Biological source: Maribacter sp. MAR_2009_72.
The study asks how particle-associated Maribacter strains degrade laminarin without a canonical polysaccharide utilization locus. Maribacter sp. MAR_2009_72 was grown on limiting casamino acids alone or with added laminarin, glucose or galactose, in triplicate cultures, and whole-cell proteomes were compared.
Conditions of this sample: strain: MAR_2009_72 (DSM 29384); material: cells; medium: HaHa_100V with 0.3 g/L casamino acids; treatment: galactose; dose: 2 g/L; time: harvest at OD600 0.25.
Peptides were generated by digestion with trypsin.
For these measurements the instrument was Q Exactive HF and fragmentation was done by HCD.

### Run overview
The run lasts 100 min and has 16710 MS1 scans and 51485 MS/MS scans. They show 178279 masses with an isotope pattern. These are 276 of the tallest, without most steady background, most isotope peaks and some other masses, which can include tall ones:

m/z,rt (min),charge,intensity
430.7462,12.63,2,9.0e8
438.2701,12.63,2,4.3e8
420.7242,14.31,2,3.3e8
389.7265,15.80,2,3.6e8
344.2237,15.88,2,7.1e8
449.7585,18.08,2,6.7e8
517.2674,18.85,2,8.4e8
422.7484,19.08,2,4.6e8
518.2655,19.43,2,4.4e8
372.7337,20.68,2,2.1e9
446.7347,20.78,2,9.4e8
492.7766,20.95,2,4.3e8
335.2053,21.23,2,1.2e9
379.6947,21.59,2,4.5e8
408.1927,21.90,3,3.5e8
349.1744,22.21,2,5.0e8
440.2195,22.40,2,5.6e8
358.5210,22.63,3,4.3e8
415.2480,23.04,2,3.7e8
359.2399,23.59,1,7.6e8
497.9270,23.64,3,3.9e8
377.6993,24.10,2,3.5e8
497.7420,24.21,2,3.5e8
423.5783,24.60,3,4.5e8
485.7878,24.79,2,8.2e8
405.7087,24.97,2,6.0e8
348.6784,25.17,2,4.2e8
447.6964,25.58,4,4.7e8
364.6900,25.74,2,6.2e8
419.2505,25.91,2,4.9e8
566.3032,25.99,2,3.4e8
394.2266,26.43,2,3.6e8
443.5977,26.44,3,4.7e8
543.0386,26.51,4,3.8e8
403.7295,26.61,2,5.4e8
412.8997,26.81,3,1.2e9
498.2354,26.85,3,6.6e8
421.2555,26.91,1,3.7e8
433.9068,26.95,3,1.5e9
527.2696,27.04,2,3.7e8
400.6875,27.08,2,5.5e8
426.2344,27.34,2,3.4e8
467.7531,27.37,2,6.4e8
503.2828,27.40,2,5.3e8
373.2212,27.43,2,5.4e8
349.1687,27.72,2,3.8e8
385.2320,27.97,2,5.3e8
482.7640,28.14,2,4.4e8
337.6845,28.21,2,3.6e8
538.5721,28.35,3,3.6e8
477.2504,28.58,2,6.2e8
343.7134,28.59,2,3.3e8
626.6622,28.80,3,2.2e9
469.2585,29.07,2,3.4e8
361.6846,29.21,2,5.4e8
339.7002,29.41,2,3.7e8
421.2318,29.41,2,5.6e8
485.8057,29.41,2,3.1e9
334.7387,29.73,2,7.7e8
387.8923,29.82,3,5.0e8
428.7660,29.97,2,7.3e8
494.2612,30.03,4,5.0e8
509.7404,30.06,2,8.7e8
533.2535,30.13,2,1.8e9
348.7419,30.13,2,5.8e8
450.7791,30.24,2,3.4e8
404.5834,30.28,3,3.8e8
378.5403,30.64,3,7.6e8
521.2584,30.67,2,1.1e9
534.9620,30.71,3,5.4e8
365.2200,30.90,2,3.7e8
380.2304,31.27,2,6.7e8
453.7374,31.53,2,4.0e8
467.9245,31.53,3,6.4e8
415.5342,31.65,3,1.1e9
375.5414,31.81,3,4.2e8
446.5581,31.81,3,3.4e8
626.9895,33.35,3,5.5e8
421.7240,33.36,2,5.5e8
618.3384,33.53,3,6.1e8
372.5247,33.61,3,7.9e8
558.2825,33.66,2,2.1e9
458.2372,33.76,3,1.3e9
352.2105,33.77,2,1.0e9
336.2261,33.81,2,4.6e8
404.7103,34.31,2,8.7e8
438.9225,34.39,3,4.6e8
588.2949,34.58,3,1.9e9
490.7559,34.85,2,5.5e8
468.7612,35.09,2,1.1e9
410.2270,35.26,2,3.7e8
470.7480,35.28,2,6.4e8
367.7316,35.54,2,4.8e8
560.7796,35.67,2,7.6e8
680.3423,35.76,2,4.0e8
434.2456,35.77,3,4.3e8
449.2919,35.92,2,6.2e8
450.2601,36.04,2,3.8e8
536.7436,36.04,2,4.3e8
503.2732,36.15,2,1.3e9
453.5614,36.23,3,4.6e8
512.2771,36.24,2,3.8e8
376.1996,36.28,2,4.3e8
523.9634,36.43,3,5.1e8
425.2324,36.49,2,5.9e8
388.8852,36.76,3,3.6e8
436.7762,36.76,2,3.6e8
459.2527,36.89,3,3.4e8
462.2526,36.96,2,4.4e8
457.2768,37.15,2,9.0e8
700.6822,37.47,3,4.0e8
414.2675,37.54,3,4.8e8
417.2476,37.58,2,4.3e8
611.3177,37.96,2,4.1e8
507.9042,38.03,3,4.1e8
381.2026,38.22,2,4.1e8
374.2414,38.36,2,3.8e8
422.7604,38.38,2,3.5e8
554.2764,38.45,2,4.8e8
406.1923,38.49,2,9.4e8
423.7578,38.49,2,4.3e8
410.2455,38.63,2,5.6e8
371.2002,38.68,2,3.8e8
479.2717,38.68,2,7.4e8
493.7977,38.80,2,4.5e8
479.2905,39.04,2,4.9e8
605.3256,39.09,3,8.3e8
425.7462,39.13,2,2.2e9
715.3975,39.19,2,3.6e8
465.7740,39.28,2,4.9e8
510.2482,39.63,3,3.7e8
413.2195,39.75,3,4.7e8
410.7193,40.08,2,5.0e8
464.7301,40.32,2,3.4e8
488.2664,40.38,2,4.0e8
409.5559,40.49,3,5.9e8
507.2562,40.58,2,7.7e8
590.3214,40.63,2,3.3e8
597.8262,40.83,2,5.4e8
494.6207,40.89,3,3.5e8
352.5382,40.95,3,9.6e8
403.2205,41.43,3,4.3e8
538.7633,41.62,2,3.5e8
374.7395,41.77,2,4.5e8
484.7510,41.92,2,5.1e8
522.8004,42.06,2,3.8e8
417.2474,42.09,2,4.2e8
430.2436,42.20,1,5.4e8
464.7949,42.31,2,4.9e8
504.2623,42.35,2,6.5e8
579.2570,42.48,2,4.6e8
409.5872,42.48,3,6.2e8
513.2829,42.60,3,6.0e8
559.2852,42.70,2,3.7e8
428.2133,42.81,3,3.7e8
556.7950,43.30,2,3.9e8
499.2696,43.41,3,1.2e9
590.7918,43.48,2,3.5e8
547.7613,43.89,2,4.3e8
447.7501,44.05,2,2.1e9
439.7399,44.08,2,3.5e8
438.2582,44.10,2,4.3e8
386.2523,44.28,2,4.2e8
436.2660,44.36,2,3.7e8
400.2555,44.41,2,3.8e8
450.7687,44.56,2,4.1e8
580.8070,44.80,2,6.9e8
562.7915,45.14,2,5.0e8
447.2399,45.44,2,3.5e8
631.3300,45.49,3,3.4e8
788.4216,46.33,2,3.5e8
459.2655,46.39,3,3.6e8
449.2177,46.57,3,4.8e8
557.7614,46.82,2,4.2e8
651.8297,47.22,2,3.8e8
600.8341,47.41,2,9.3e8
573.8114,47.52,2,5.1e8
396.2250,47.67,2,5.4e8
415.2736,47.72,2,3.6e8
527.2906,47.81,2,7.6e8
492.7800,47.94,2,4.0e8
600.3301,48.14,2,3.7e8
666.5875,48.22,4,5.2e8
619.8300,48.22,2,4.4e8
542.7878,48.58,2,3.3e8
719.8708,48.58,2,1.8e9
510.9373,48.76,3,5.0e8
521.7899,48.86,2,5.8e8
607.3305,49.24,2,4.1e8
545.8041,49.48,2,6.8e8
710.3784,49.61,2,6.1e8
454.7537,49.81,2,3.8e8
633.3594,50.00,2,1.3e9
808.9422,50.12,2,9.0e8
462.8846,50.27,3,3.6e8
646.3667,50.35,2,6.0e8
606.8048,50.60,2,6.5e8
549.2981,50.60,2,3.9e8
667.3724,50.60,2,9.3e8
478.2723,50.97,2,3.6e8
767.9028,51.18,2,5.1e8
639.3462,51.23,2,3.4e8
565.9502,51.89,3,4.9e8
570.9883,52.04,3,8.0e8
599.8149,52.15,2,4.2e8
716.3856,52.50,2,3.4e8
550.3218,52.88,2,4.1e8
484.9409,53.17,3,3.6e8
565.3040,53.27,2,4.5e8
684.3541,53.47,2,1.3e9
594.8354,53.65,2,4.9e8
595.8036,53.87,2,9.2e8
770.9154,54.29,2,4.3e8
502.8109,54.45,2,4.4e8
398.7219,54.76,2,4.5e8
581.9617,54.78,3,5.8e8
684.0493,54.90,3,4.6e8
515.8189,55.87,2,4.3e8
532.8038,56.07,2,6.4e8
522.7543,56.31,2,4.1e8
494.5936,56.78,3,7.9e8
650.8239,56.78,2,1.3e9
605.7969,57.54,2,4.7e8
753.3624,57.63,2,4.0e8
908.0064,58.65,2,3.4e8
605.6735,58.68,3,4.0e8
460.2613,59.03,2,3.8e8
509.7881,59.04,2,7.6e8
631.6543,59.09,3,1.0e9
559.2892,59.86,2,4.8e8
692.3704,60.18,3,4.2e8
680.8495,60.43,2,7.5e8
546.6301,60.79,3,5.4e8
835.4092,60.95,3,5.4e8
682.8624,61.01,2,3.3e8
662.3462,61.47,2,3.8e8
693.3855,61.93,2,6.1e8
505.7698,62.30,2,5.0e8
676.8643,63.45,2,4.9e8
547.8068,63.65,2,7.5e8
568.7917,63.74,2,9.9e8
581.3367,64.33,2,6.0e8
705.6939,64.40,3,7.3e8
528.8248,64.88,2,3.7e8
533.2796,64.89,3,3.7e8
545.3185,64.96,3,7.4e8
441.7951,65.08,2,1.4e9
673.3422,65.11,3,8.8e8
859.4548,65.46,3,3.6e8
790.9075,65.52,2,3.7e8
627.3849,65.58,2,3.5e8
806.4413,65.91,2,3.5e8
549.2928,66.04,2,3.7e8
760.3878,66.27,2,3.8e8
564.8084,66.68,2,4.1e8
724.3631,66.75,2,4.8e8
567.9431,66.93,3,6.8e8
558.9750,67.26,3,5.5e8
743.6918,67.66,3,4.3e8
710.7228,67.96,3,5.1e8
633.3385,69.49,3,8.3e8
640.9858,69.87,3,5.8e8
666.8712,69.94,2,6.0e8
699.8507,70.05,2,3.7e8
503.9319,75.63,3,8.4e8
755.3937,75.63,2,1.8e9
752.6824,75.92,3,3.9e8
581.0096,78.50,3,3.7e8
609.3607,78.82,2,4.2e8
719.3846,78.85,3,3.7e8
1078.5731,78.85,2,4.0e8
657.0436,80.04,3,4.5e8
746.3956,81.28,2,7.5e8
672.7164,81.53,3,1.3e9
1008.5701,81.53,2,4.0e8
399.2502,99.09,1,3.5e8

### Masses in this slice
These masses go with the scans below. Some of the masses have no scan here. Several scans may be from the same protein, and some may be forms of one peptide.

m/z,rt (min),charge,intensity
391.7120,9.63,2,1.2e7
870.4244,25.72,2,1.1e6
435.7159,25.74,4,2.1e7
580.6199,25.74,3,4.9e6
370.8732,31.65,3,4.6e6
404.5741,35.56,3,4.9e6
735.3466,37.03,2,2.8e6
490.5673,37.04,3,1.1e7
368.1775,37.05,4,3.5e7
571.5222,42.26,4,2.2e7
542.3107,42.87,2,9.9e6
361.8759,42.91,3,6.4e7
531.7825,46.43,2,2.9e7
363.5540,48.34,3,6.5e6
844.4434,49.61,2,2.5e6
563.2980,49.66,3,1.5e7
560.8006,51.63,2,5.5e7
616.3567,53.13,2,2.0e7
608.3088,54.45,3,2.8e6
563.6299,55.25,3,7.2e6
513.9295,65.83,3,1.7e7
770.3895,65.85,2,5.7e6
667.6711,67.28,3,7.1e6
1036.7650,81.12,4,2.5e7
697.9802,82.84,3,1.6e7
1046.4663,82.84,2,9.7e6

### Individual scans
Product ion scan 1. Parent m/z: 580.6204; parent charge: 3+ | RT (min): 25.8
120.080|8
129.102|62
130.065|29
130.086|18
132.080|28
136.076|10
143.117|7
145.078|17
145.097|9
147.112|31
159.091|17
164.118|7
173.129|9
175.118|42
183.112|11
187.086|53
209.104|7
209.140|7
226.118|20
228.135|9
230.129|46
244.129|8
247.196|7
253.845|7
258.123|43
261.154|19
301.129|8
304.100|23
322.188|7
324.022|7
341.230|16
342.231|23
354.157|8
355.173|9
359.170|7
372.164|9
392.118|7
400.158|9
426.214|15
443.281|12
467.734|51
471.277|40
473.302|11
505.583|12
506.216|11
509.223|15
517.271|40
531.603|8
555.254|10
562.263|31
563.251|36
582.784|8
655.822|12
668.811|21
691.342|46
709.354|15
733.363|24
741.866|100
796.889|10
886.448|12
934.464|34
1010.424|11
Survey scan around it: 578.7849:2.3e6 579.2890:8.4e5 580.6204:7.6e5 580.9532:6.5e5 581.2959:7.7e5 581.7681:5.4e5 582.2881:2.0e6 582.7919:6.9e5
Ranking:
1. AWTAEENRHGDVLNK [0.90]
Marked peaks: 741.87 y13(2+); 129.10 y1-18; 230.13 a2; 691.34 y12(2+); 258.12 b2; 147.11 y1; 261.15 y2; 130.09 y1-17; 159.09 immonium W; 655.82 y11(2+); 473.30 y4; 244.13 y2-17; 582.78 y10-17(2+); 359.17 b3

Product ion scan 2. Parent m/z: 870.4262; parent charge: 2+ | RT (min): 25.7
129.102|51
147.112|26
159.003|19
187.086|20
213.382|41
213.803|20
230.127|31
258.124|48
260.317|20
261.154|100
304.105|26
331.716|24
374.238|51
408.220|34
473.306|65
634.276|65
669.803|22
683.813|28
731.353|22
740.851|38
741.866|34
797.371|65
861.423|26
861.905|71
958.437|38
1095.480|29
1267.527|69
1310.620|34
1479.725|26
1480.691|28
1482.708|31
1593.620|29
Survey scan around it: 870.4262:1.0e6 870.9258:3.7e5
The same neutral mass as scan 1, in a different charge state and at about the same time. The peaks in common include that scan's b2, y1, y2, y4 and y13(2+).
Ranking:
1. AWTAEENRHGDVLNK [0.99]
Marked peaks: 261.15 y2; 861.91 precursor-17(2+); 1267.53 b11; 634.28 b11(2+); 797.37 b14(2+); 473.31 y4; 129.10 y1-18; 374.24 y3; 258.12 b2; 958.44 b8; 1310.62 y11; 741.87 y13(2+); 1482.71 y13; 230.13 a2; 1095.48 b9; 683.81 b12(2+); 1479.73 b13; 861.42 precursor-18(2+); 147.11 y1; 731.35 b13-18(2+)

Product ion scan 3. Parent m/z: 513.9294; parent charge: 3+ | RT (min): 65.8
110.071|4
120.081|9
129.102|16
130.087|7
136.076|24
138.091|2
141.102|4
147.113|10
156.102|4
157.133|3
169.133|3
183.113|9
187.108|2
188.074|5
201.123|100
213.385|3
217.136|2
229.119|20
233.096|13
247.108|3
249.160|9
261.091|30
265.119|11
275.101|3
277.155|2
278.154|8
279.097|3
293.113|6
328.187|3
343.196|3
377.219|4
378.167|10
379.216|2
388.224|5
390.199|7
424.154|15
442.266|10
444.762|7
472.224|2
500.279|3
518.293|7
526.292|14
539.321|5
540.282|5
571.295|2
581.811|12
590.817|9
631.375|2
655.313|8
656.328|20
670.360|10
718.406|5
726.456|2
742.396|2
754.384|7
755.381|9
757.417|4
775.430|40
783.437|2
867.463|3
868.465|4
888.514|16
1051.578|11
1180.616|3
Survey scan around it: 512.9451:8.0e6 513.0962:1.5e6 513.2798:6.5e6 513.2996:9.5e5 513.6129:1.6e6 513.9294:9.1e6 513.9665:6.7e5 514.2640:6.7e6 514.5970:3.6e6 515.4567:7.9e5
Ranking:
1. DLMEYLGSLKNEK [0.99]
Marked peaks: 201.12 a2; 775.43 y7; 261.09 internal ME; 136.08 immonium Y; 656.33 y11(2+); 229.12 b2; 888.51 y8; 129.10 y1-18; 424.15 internal MEY; 526.29 y9(2+); 233.10 internal ME-28; 581.81 y10-18(2+); 1051.58 y9; 265.12 internal EY-28; 147.11 y1; 249.16 internal YL-28; 590.82 y10(2+); 390.20 y3; 444.76 y8(2+); 518.29 y4; 130.09 y1-17; 293.11 internal EY; 718.41 y6; 388.22 y7(2+); 757.42 y7-18; 500.28 y4-18; 275.10 internal EY-18; 1180.62 y10; 277.16 internal YL; 631.38 y5; 379.22 y7-18(2+)

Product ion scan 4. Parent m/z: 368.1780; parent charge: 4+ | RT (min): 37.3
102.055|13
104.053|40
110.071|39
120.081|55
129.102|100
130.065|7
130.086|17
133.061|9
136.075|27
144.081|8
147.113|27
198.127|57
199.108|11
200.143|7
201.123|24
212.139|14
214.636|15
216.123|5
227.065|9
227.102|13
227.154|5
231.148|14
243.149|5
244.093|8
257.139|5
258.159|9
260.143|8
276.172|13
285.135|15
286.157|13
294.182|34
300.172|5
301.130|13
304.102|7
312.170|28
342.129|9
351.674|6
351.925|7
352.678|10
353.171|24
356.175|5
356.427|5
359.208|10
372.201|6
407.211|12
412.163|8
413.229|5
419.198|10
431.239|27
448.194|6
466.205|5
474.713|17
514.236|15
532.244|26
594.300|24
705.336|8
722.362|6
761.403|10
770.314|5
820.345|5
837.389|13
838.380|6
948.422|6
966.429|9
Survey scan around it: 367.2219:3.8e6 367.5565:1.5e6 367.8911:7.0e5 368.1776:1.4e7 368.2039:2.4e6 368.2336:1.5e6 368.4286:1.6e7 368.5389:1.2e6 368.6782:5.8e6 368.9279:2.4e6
Ranking:
1. MKFPEDQYHFK [0.99]
Marked peaks: 129.10 y1-18; 120.08 immonium F; 104.05 immonium M; 110.07 immonium H; 294.18 y2; 136.08 immonium Y; 431.24 y3; 147.11 y1; 532.24 y8(2+); 353.17 y5-17(2+); 594.30 y4; 130.09 y1-17; 474.71 y7-18(2+); 285.14 internal HF; 102.06 immonium E; 227.10 internal PE; 837.39 y6; 301.13 internal YH; 276.17 y2-18; 407.21 b3; 199.11 internal PE-28; 419.20 y6(2+); 966.43 y7; 342.13 internal PED; 244.09 internal DQ; 705.34 y5-17; 260.14 b2; 948.42 y7-18; 448.19 internal YHF; 722.36 y5; 413.23 y3-18; 770.31 internal PEDQYH; 257.14 internal HF-28; 216.12 y3(2+)

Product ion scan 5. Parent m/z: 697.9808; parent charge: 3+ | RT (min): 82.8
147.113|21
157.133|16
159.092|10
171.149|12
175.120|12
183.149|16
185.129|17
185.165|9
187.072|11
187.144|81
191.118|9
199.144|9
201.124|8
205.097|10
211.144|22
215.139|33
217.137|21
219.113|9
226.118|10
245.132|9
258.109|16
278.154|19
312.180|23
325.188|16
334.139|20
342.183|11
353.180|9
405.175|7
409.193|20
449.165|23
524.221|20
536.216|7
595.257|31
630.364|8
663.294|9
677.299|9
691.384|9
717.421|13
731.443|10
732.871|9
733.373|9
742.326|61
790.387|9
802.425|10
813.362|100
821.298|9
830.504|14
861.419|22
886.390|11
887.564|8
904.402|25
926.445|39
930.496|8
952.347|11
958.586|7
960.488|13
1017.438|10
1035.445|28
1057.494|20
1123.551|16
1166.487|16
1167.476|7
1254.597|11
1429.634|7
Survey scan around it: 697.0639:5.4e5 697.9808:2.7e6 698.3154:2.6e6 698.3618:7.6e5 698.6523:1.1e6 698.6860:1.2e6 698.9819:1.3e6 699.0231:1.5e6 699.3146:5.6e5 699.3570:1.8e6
Ranking:
1. TIFGEDPSGMMIAFADMMK [0.70]
2. TIFGEDPSGMMLAFADMMK [0.25]
These differ only by I and L, which have the same mass.
Marked peaks (top candidate): 813.36 y7; 187.14 a2; 742.33 y6; 926.45 y8; 215.14 b2; 595.26 y5; 1035.45 b10; 904.40 b9; 449.17 internal FGED; 217.14 internal MI-28; 147.11 y1; 334.14 internal FGE; 409.19 y3; 1057.49 y9; 524.22 y4; 278.15 y2; 185.13 internal IA; 157.13 internal IA-28; 1166.49 b11; 886.39 b9-18; 1017.44 b10-18; 205.10 internal FG; 245.13 internal MI; 191.12 internal AF-28; 663.29 b6; 219.11 internal AF; 405.18 internal AFAD; 1429.63 y13
Further peaks fit a co-eluting peptide: EGAIAIAPIMYVALSYDHR (3+, m/z 697.36): 175.12 y1; 187.07 b2; 258.11 b3; 312.18 y2; 677.30 y5; 790.39 y6; 861.42 y7; 960.49 y8; 1123.55 y9; 1254.60 y10

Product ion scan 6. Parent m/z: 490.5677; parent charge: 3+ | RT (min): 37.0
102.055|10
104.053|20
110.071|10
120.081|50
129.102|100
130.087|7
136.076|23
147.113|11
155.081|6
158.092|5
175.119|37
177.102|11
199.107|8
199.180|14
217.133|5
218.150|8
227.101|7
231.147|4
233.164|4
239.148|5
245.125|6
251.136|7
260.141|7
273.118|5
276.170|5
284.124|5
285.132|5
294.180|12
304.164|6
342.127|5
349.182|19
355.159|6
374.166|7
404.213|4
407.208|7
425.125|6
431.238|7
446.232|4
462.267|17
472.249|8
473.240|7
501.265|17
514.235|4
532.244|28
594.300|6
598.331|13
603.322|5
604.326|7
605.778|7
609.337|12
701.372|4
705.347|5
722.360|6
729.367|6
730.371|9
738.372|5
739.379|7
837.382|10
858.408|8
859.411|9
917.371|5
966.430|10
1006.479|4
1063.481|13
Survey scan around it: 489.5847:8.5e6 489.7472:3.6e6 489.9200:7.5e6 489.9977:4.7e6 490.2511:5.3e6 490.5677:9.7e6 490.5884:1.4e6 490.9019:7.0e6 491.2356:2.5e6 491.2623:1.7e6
Same neutral mass as scan 4, at another charge and at about the same time. Shared peaks include scan 4's y1, y2, y3, y4, y5, y6, y7 and y8(2+).
Ranking:
1. MKFPEDQYHFK [0.99]
Marked peaks: 129.10 y1-18; 120.08 immonium F; 532.24 y8(2+); 136.08 immonium Y; 104.05 immonium M; 1063.48 y8; 294.18 y2; 147.11 y1; 966.43 y7; 837.38 y6; 102.06 immonium E; 110.07 immonium H; 407.21 b3; 605.78 y9(2+); 130.09 y1-17; 431.24 y3; 260.14 b2; 722.36 y5; 594.30 y4; 276.17 y2-18; 342.13 internal PED

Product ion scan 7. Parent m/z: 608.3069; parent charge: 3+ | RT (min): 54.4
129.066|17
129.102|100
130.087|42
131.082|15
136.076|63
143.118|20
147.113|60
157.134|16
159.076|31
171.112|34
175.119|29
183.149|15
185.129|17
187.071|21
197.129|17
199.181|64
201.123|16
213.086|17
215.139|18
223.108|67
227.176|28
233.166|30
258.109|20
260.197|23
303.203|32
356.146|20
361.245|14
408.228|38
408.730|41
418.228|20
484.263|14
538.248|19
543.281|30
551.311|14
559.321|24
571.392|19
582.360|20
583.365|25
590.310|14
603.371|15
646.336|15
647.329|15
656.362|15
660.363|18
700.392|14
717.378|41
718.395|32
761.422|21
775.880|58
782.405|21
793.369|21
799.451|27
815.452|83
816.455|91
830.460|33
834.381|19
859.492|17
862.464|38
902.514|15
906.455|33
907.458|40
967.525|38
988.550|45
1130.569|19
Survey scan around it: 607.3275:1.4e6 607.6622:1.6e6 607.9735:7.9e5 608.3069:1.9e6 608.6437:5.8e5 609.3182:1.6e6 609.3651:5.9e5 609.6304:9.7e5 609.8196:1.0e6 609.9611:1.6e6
Ranking:
1. TGIGAEYYHLAIDDGVK with an M+1 precursor [0.99]
Marked peaks: 129.10 y1-18; 136.08 immonium Y; 147.11 y1; 775.88 y14(2+); 130.09 y1-17; 717.38 y7; 967.53 y9; 830.46 y8; 303.20 y3; 159.08 b2; 258.11 internal GAE; 418.23 y4; 1130.57 y10; 131.08 a2; 646.34 y6; 647.33 y11(2+); 484.26 y9(2+)

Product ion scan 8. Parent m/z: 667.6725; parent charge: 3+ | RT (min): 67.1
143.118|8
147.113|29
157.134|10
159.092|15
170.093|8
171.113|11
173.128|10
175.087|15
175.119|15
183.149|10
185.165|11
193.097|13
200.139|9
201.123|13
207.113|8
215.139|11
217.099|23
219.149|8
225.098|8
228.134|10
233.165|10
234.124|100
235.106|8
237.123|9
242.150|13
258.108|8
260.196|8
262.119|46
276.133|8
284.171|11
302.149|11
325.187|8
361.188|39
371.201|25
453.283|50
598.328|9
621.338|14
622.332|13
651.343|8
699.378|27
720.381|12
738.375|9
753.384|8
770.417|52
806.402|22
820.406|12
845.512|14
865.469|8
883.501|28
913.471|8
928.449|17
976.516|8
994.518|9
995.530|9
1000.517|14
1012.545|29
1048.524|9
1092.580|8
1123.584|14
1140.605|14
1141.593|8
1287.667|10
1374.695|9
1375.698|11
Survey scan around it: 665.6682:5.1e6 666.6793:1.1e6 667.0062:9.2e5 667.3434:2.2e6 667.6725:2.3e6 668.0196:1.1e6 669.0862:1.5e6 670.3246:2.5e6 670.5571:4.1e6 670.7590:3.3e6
Ranking:
1. NFVYTSFQELATNISHK with an M+2 precursor [0.99]
Marked peaks: 234.12 a2; 770.42 y7; 262.12 b2; 361.19 b3; 1012.55 y9; 147.11 y1; 883.50 y8; 699.38 y6; 371.20 y3; 217.10 internal SF-18; 1123.58 y10-17; 1140.61 y10; 201.12 internal IS; 284.17 y2; 1375.70 y12 isotope; 228.13 internal NI; 173.13 internal IS-28; 1287.67 y11; 738.38 y13(2+); 1374.70 y12; 994.52 y9-18; 995.53 y9-17; 200.14 internal NI-28; 598.33 y5; 235.11 internal SF; 207.11 internal SF-28; 276.13 internal FQ; 225.10 internal SH; 258.11 internal QE; 753.38 y7-17

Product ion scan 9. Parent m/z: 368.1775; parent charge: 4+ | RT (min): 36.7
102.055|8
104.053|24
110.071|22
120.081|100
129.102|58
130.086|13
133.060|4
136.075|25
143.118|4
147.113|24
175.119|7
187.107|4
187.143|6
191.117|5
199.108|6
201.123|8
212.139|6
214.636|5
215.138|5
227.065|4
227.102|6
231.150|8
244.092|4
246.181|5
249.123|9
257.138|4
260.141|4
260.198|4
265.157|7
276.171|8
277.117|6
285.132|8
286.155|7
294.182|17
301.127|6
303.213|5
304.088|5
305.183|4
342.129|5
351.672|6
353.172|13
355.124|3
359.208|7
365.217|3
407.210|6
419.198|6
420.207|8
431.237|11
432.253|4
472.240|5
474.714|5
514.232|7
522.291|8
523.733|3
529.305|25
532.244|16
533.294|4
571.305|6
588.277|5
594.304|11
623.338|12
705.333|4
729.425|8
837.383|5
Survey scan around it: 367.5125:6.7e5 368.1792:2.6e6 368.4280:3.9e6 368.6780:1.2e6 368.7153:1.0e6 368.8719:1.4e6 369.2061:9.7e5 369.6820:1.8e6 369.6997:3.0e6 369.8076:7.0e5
The same neutral mass as scan 6, in a different charge state and at about the same time. The peaks in common include that scan's b2, b3, y1, y2, y3, y4, y6 and y8(2+).
Ranking:
1. MKFPEDQYHFK [0.99]
Marked peaks: 120.08 immonium F; 129.10 y1-18; 136.08 immonium Y; 104.05 immonium M; 147.11 y1; 110.07 immonium H; 294.18 y2; 532.24 y8(2+); 353.17 y5-17(2+); 130.09 y1-17; 594.30 y4; 431.24 y3; 102.06 immonium E; 285.13 internal HF; 276.17 y2-18; 407.21 b3; 227.10 internal PE; 419.20 y6(2+); 199.11 internal PE-28; 301.13 internal YH; 474.71 y7-18(2+); 837.38 y6; 342.13 internal PED; 257.14 internal HF-28; 244.09 internal DQ; 705.33 y5-17; 260.14 b2; 523.73 y8-17(2+)

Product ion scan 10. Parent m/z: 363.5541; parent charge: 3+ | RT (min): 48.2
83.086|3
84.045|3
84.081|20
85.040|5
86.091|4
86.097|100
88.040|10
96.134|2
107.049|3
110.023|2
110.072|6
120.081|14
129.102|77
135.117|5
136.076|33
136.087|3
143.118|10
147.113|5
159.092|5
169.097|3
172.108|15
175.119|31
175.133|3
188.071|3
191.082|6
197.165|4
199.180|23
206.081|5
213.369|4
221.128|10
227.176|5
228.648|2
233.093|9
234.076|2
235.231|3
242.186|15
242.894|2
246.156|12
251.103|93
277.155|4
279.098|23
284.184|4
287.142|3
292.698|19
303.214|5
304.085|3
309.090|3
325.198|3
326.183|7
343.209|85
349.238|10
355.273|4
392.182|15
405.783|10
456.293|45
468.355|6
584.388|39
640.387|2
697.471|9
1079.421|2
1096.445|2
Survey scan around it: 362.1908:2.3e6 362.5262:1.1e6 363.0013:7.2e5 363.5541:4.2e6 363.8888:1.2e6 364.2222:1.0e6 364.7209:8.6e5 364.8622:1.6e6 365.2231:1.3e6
Ranking:
1. DYLLKLPAR [0.70]
2. DYLIKLPAR [0.25]
These differ only by I and L, which have the same mass.
Marked peaks (top candidate): 86.10 immonium L/I; 251.10 a2; 343.21 y3; 456.29 y4; 584.39 y5; 136.08 immonium Y; 175.12 y1; 279.10 b2; 199.18 internal LL-28; 84.08 immonium K-17; 292.70 y5(2+); 172.11 y3(2+); 392.18 b3; 242.19 internal LK; 246.16 y2; 349.24 y6(2+); 88.04 a1; 405.78 y7(2+); 697.47 y6; 326.18 y3-17; 468.36 internal LLKL; 227.18 internal LL; 277.16 internal YL; 355.27 internal LLK; 284.18 y5-17(2+); 169.10 internal PA; 325.20 y3-18; 228.65 y4(2+)

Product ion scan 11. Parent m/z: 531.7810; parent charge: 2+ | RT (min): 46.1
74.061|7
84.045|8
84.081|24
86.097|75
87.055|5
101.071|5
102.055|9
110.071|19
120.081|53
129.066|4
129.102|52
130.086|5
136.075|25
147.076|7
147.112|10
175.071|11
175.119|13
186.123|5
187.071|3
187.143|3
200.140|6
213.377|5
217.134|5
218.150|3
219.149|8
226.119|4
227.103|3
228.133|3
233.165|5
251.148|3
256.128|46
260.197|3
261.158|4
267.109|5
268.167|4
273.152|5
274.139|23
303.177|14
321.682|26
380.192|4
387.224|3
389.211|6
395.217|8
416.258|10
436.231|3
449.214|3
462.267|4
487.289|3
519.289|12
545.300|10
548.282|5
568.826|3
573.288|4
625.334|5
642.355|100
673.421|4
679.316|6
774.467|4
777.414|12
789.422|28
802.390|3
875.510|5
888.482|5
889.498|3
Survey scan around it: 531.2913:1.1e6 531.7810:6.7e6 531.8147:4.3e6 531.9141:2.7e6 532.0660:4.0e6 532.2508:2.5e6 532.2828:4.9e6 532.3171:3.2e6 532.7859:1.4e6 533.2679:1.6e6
Ranking:
1. SSVFPELQR [0.99]
Marked peaks: 642.36 y5; 86.10 immonium L/I; 120.08 immonium F; 256.13 b3-18; 789.42 y6; 321.68 y5(2+); 274.14 b3; 303.18 y2; 175.12 y1; 175.07 b2; 416.26 y3; 545.30 y4; 102.06 immonium E; 84.05 immonium E-18; 395.22 y6(2+); 147.08 a2; 888.48 y7; 625.33 y5-17; 273.15 y4(2+); 101.07 immonium Q; 227.10 internal PE; 436.23 y7-17(2+)

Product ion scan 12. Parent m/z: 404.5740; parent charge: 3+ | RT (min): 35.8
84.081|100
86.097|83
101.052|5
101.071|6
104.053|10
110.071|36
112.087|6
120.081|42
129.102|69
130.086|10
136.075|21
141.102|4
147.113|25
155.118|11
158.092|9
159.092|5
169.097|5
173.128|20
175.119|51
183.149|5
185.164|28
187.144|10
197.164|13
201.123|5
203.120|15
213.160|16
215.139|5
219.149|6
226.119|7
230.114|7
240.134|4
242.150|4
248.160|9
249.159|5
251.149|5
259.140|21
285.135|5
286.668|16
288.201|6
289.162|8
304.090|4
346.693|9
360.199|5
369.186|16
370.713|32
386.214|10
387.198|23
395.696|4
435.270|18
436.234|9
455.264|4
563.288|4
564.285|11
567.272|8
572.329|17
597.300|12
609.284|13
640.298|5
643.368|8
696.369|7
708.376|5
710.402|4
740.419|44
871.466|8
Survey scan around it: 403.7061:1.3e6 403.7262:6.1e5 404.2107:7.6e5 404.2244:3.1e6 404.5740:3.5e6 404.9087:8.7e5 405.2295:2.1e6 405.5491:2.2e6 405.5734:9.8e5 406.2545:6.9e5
Ranking:
1. KIVMPAHFLR [0.99]
Marked peaks: 84.08 immonium K-17; 86.10 immonium L/I; 175.12 y1; 740.42 y6; 120.08 immonium F; 110.07 immonium H; 370.71 y6(2+); 435.27 y3; 572.33 y4; 286.67 y4(2+); 104.05 immonium M; 158.09 y1-17; 436.23 y7(2+); 871.47 y7; 643.37 y5; 288.20 y2; 112.09 immonium R-17; 455.26 b4-17

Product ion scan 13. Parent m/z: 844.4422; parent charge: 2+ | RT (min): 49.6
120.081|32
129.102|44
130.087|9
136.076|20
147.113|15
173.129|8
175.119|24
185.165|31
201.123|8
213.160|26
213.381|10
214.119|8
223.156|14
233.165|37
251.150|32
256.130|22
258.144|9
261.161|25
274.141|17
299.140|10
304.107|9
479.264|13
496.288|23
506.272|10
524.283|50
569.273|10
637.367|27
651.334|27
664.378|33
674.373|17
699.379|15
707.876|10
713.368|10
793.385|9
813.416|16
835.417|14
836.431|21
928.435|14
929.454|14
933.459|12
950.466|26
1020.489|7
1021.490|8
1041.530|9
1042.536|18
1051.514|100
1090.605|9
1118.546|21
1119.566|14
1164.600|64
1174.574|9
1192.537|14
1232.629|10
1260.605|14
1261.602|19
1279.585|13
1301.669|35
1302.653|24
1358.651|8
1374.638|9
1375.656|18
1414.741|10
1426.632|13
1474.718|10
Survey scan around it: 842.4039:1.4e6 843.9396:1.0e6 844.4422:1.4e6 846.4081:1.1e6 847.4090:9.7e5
Ranking:
1. SSVLHITNGDIFTQR [0.99]
Marked peaks: 1051.51 y9; 1164.60 y10; 524.28 b5; 233.17 internal IF-28; 1301.67 y11; 664.38 y5; 120.08 immonium F; 251.15 internal LH; 185.17 internal VL-28; 651.33 y11(2+); 637.37 b6; 213.16 internal VL; 950.47 y8; 261.16 internal IF; 175.12 y1; 496.29 a5; 256.13 b3-18; 836.43 y7; 274.14 b3; 223.16 internal LH-28; 707.88 y12(2+); 1414.74 y12; 506.27 b5-18

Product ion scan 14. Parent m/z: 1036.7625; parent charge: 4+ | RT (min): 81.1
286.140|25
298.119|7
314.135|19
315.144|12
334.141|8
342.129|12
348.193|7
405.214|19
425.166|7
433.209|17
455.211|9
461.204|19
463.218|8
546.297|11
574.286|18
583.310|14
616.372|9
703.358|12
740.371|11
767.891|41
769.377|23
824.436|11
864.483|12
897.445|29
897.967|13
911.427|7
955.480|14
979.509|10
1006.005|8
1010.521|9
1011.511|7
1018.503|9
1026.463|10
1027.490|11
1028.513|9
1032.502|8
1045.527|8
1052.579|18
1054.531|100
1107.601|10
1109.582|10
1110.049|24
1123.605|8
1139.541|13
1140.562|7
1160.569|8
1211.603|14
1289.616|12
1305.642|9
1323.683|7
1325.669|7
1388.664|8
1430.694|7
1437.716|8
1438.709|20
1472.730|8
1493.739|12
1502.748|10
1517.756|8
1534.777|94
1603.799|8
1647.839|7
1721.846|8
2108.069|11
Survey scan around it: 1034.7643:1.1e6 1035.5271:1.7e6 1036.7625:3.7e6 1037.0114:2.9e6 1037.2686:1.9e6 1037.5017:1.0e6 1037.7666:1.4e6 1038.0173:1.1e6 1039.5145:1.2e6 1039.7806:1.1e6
Ranking:
1. VEGFMDSFLIKPEDIWQPTDFLPNSEKDTFLQEVK with an M+1 precursor [0.99]
Marked peaks: 1054.53 y18(2+); 1534.78 y13; 767.89 y13(2+); 286.14 b3; 1110.05 y19-17(2+); 1438.71 y24(2+); 461.20 internal PTDF; 405.21 a4; 314.14 internal PTD; 574.29 internal PTDFL; 433.21 b4; 955.48 y16(2+); 1211.60 y20(2+); 1139.54 b10; 897.97 y15(2+); 703.36 y18(3+); 1493.74 b13; 864.48 y7; 342.13 internal PED; 315.14 internal WQ; 824.44 y14(2+); 2108.07 y18; 1502.75 y25(2+); 979.51 y8; 1107.60 y9; 1026.46 b9; 455.21 internal PEDI; 1018.50 b17(2+); 1305.64 y33(3+); 616.37 y5; 463.22 internal DSFL; 1045.53 y18-18(2+); 1721.85 b15; 1437.72 y12; 334.14 internal EGF; 1006.01 y17(2+); 1517.76 y13-17; 1325.67 y22(2+); 1647.84 y14; 348.19 internal SFL; 1323.68 y11

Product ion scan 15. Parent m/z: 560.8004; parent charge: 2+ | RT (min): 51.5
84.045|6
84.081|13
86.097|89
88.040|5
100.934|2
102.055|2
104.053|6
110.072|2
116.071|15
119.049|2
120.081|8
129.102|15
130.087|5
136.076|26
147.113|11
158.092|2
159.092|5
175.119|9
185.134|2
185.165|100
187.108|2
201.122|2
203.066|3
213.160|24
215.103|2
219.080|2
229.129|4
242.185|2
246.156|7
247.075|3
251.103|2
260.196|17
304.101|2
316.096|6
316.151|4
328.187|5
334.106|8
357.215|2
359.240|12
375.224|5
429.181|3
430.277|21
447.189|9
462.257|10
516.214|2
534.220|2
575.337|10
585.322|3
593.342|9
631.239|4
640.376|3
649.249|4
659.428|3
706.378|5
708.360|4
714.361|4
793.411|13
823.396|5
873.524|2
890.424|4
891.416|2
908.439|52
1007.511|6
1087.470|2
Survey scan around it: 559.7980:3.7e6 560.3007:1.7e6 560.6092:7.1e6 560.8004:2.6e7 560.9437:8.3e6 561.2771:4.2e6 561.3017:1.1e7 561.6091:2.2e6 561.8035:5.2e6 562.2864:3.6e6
Ranking:
1. LVDSMLSDIK [0.99]
Marked peaks: 185.17 a2; 86.10 immonium L/I; 908.44 y8; 213.16 b2; 260.20 y2; 129.10 y1-18; 84.08 immonium K-17; 793.41 y7; 147.11 y1; 462.26 y4; 575.34 y5; 447.19 internal DSML; 334.11 internal DSM; 104.05 immonium M; 316.10 internal DSM-18; 1007.51 y9; 130.09 y1-17; 706.38 y6; 328.19 b3; 375.22 y3; 88.04 immonium D; 890.42 y8-18; 316.15 internal LSD; 203.07 internal DS; 242.19 y2-18; 891.42 y8-17; 201.12 internal LS; 187.11 internal VD-28; 215.10 internal VD; 219.08 internal SM; 357.22 y3-18

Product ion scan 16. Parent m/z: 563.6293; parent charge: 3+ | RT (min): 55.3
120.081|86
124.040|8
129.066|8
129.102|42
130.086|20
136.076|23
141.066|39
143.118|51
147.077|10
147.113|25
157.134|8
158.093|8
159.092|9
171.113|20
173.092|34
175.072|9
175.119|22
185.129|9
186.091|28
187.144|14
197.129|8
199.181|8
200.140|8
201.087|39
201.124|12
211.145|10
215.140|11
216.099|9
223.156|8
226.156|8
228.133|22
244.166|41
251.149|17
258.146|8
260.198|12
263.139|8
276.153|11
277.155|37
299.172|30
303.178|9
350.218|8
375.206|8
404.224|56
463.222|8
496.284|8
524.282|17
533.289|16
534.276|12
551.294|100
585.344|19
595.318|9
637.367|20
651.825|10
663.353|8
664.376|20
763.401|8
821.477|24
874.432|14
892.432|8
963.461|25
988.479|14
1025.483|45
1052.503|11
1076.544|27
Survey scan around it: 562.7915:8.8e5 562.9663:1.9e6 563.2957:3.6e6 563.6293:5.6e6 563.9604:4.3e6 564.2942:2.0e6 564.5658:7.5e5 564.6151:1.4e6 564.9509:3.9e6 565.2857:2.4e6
Relative to scan 13, this peptide measures about 1.00 Da heavier. The peaks in common include that scan's b5, b6, y1 and y5. Moved by the same mass, divided by the ion's charge: scan 13's y9 to 1052.50, y11(2+) to 651.83.
Ranking:
1. SSVLHITN[+0.9840]GDIFTQR [0.90]
Marked peaks: 551.29 y4; 120.08 immonium F; 404.22 y3; 1025.48 b10; 175.12 y1; 664.38 y5; 637.37 b6; 524.28 b5; 533.29 y4-18; 276.15 y4(2+); 1052.50 y9; 147.08 a2; 651.83 y11(2+); 175.07 b2; 303.18 y2; 158.09 y1-17; 350.22 internal VLH; 496.28 a5

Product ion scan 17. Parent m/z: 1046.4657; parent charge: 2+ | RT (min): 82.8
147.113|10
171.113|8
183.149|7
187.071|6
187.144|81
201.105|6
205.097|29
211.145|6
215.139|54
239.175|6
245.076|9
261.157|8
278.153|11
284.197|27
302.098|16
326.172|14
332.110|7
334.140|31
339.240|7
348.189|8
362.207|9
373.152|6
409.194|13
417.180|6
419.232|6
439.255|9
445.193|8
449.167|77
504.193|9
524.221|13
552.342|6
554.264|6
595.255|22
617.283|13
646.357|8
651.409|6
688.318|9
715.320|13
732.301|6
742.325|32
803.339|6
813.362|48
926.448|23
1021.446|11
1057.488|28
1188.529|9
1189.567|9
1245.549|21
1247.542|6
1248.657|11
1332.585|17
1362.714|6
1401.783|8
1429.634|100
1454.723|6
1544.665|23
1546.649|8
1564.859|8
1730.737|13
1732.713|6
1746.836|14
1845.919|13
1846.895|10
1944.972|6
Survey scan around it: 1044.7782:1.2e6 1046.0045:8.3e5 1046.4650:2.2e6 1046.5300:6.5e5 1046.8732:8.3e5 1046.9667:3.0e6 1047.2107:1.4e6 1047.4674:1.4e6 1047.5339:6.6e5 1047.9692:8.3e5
Ranking:
1. TIFGEDPSGMMIAFADMMK [0.70]
2. TIFGEDPSGMMLAFADMMK [0.25]
These differ only by I and L, which have the same mass.
Marked peaks (top candidate): 1429.63 y13; 187.14 a2; 449.17 internal FGED; 215.14 b2; 813.36 y7; 742.33 y6; 334.14 internal FGE; 205.10 internal FG; 1057.49 y9; 926.45 y8; 1544.67 y14; 595.26 y5; 1245.55 y11; 1332.59 y12; 302.10 internal GED; 524.22 y4; 409.19 y3; 1730.74 y16; 715.32 y13(2+); 617.28 internal PSGMMI; 278.15 y2; 147.11 y1; 1188.53 y10; 245.08 internal ED; 504.19 internal PSGMM; 362.21 b3; 261.16 internal IF; 187.07 internal GE; 373.15 internal PSGM; 419.23 b4

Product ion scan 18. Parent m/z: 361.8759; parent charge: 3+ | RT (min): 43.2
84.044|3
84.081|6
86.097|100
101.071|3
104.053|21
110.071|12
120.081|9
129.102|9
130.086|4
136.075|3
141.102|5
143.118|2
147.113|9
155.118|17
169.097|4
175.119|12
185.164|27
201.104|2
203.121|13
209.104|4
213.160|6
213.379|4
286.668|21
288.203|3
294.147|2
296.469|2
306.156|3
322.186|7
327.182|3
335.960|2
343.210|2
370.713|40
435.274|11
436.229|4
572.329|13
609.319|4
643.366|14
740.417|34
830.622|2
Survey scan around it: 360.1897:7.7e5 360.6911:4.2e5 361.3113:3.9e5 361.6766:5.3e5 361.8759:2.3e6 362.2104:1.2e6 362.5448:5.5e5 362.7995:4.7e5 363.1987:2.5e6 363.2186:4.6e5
Compared with scan 12, this peptide measures about 128.09 Da lighter. Recurring here: scan 12's y2, y3, y4, y4(2+), y5, y6, y6(2+) and y7(2+).
Ranking:
1. IVMPAHFLR [0.99]
Marked peaks: 86.10 immonium L/I; 370.71 y6(2+); 740.42 y6; 185.16 a2; 286.67 y4(2+); 104.05 immonium M; 643.37 y5; 572.33 y4; 175.12 y1; 110.07 immonium H; 435.27 y3; 120.08 immonium F; 322.19 y5(2+); 213.16 b2; 141.10 internal PA-28; 209.10 internal AH; 169.10 internal PA; 436.23 y7(2+); 306.16 internal PAH; 288.20 y2

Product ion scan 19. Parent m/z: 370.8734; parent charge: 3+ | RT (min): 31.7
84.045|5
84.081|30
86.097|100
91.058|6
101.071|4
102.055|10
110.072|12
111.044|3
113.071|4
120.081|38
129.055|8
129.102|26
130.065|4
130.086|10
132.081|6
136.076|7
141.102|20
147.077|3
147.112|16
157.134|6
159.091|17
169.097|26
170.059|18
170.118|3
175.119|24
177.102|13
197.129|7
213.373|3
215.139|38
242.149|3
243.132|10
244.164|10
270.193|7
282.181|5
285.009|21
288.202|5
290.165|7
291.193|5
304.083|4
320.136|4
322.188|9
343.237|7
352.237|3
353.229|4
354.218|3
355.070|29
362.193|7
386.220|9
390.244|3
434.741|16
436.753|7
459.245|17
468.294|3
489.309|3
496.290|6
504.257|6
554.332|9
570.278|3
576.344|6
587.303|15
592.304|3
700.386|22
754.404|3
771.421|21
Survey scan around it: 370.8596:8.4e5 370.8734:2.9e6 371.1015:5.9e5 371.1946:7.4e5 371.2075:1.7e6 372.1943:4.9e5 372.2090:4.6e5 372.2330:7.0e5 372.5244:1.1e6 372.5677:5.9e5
Ranking:
1. LEPALQHFR [0.99]
Marked peaks: 86.10 immonium L/I; 215.14 a2; 120.08 immonium F; 169.10 internal PA; 175.12 y1; 700.39 y5; 771.42 y6; 141.10 internal PA-28; 459.25 y3; 434.74 y7(2+); 587.30 y4; 110.07 immonium H; 243.13 b2; 102.06 immonium E; 322.19 y2; 386.22 y6(2+); 290.17 y7(3+); 84.05 immonium E-18; 282.18 internal PAL; 101.07 immonium Q; 570.28 y4-17; 242.15 internal LQ; 754.40 y6-17

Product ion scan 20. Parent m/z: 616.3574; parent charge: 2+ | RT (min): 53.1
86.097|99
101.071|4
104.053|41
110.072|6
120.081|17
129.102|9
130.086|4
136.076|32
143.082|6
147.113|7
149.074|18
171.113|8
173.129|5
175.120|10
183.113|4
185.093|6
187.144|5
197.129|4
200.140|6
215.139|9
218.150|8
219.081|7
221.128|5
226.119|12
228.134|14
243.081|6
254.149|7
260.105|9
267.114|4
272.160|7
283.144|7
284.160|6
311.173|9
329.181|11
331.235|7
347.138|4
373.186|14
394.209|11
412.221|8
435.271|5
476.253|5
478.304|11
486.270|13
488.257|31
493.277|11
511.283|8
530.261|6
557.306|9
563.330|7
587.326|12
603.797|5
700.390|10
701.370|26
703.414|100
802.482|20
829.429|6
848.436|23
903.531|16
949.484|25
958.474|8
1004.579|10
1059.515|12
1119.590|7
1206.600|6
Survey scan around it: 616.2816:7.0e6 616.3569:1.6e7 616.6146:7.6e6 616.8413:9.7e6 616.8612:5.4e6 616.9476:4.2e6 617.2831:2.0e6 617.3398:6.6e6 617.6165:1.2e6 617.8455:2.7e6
Ranking:
1. GGLTTVPQFLAK [0.99]
Marked peaks: 703.41 y6; 86.10 immonium L/I; 802.48 y7; 120.08 immonium F; 903.53 y8; 373.19 internal PQF; 228.13 b3; 486.27 internal PQFL; 226.12 internal PQ; 478.30 y4; 329.18 b4; 1004.58 y9; 215.14 internal LT; 557.31 internal PQFLA; 311.17 b4-18; 129.10 y1-18; 218.15 y2; 412.22 b5-18; 171.11 internal GL; 511.28 b6-18; 331.24 y3; 147.11 y1; 272.16 internal GLT; 254.15 internal GLT-18; 200.14 a3; 187.14 internal LT-28; 197.13 internal VP; 130.09 y1-17; 101.07 immonium Q
Further peaks fit a co-eluting peptide: MQSMYFTEEHQLFR (3+, m/z 616.28): 175.12 y1; 260.11 b2; 347.14 b3; 435.27 y3; 563.33 y4; 700.39 y5; 829.43 y6; 958.47 y7

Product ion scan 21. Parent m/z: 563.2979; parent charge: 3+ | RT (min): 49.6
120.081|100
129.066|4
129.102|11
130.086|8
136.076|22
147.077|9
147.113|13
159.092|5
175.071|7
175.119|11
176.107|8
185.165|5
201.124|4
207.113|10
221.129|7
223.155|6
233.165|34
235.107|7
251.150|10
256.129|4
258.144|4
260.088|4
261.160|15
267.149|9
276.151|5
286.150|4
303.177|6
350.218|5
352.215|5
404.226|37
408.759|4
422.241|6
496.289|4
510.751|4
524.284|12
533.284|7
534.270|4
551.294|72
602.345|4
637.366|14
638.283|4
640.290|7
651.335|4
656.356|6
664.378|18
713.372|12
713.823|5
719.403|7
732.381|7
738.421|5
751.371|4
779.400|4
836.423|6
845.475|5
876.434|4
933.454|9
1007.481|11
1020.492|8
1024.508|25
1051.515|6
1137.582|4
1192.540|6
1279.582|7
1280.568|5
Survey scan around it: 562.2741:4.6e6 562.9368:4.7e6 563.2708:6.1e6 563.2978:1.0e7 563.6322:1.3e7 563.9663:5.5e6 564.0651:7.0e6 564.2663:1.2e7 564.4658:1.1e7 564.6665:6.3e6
Same neutral mass as scan 13, in a different charge state and at about the same time. Recurring here: that scan's b5, b6, y1, y5, y7, y9 and y11(2+).
Ranking:
1. SSVLHITNGDIFTQR [0.99]
Marked peaks: 120.08 immonium F; 551.29 y4; 404.23 y3; 233.17 internal IF-28; 1024.51 b10; 664.38 y5; 261.16 internal IF; 637.37 b6; 524.28 b5; 175.12 y1; 1007.48 b10-17; 251.15 internal LH; 147.08 a2; 933.45 y8-17; 267.15 y4-18(2+); 533.28 y4-18; 175.07 b2; 836.42 y7; 1051.52 y9; 303.18 y2; 223.16 internal LH-28; 738.42 b7; 350.22 internal VLH; 276.15 y4(2+); 286.15 y2-17; 1137.58 b11; 496.29 a5; 779.40 y6; 534.27 y4-17; 256.13 b3-18; 651.34 y11(2+)

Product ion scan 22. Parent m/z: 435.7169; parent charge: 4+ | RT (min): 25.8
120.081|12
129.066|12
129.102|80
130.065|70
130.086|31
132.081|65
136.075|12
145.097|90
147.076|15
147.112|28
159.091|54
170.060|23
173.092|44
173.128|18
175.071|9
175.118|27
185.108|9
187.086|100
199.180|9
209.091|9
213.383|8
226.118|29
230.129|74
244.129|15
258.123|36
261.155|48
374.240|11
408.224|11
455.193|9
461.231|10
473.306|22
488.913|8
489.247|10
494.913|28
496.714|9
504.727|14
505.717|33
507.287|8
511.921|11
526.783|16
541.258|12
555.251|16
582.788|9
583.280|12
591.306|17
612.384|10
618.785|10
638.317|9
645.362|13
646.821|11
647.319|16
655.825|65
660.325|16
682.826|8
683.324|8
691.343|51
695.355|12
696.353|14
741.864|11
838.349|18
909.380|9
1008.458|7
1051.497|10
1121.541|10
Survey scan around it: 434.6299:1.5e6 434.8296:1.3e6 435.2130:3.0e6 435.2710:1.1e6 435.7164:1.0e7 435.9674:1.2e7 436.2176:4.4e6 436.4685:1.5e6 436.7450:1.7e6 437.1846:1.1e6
Same neutral mass as scan 2, at another charge and at about the same time. Recurring here: that scan's b2, y1, y2, y3, y4 and y13(2+).
Ranking:
1. AWTAEENRHGDVLNK [0.99]
Marked peaks: 129.10 y1-18; 230.13 a2; 655.83 y11(2+); 159.09 immonium W; 691.34 y12(2+); 261.16 y2; 258.12 b2; 130.09 y1-17; 147.11 y1; 494.91 y13(3+); 473.31 y4; 591.31 y10(2+); 526.78 y9(2+); 647.32 y11-18(2+) isotope; 244.13 y2-17; 645.36 y6; 741.86 y13(2+); 374.24 y3; 646.82 y11-18(2+); 461.23 y12(3+); 582.79 y10-17(2+); 683.32 y12-17(2+) isotope; 682.83 y12-17(2+)

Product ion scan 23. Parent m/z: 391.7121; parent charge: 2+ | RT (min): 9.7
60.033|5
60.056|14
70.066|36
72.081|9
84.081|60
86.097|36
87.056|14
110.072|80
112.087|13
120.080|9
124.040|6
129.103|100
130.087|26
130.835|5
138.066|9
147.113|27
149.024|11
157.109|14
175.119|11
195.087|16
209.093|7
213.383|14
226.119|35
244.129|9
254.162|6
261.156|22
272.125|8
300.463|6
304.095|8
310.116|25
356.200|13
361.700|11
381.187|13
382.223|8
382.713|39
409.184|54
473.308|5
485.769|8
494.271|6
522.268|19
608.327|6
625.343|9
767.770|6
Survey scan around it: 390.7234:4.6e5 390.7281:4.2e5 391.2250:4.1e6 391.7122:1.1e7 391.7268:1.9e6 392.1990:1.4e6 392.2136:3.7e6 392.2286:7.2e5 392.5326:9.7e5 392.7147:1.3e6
Relative to scan 2, this peptide measures about 957.43 Da lighter. The peaks in common include that scan's y1, y2 and y4.
Ranking:
1. HGDVLNK [0.99]
Marked peaks: 129.10 y1-18; 110.07 immonium H; 84.08 immonium K-17; 409.18 b4; 86.10 immonium L/I; 147.11 y1; 130.09 y1-17; 310.12 b3; 261.16 y2; 522.27 b5; 195.09 b2; 87.06 immonium N; 381.19 a4; 244.13 y2-17; 72.08 immonium V; 272.13 internal GDV; 494.27 a5; 473.31 y4

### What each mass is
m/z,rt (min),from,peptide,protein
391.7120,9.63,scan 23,HGDVLNK,Acyl-[acyl-carrier-protein] desaturase (A0A1H4KHX5)
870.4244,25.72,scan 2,AWTAEENRHGDVLNK,Acyl-[acyl-carrier-protein] desaturase (A0A1H4KHX5)
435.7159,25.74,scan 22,AWTAEENRHGDVLNK,Acyl-[acyl-carrier-protein] desaturase (A0A1H4KHX5)
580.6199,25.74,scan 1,AWTAEENRHGDVLNK,Acyl-[acyl-carrier-protein] desaturase (A0A1H4KHX5)
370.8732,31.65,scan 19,LEPALQHFR,-
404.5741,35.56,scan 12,KIVMPAHFLR,Acyl-[acyl-carrier-protein] desaturase (A0A1H4KHX5)
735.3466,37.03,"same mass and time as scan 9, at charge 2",MKFPEDQYHFK,Acyl-[acyl-carrier-protein] desaturase (A0A1H4KHX5)
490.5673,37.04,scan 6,MKFPEDQYHFK,Acyl-[acyl-carrier-protein] desaturase (A0A1H4KHX5)
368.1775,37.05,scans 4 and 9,MKFPEDQYHFK,Acyl-[acyl-carrier-protein] desaturase (A0A1H4KHX5)
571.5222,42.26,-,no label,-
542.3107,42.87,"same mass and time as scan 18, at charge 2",IVMPAHFLR,Acyl-[acyl-carrier-protein] desaturase (A0A1H4KHX5)
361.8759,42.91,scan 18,IVMPAHFLR,Acyl-[acyl-carrier-protein] desaturase (A0A1H4KHX5)
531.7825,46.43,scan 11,SSVFPELQR,-
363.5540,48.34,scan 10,DYLLKLPAR (I or L uncertain),Acyl-[acyl-carrier-protein] desaturase (A0A1H4KHX5)
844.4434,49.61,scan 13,SSVLHITNGDIFTQR,-
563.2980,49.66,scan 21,SSVLHITNGDIFTQR,-
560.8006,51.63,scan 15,LVDSMLSDIK,-
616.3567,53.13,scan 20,GGLTTVPQFLAK,-
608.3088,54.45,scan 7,TGIGAEYYHLAIDDGVK with an M+1 precursor,-
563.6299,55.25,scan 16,SSVLHITN[+0.9840]GDIFTQR,-
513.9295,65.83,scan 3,DLMEYLGSLKNEK,-
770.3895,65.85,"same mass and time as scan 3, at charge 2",DLMEYLGSLKNEK,-
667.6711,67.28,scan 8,NFVYTSFQELATNISHK with an M+2 precursor,Acyl-[acyl-carrier-protein] desaturase (A0A1H4KHX5)
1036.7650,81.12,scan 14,VEGFMDSFLIKPEDIWQPTDFLPNSEKDTFLQEVK with an M+1 precursor,Acyl-[acyl-carrier-protein] desaturase (A0A1H4KHX5)
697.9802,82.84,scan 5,TIFGEDPSGMMIAFADMMK (I or L uncertain),Acyl-[acyl-carrier-protein] desaturase (A0A1H4KHX5)
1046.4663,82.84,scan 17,TIFGEDPSGMMIAFADMMK (I or L uncertain),Acyl-[acyl-carrier-protein] desaturase (A0A1H4KHX5)

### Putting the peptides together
- Scans 1, 2, 4, 5, 6, 8, 9, 10, 12, 14, 17, 18, 22 and 23: 9 peptides of Acyl-[acyl-carrier-protein] desaturase (SAMN05192540_0945, A0A1H4KHX5, Maribacter dokdonensis). These scans cover residues 18-52, 109-123, 159-175, 213-231, 233-242, 298-306 and 314-324 of its 332 residues.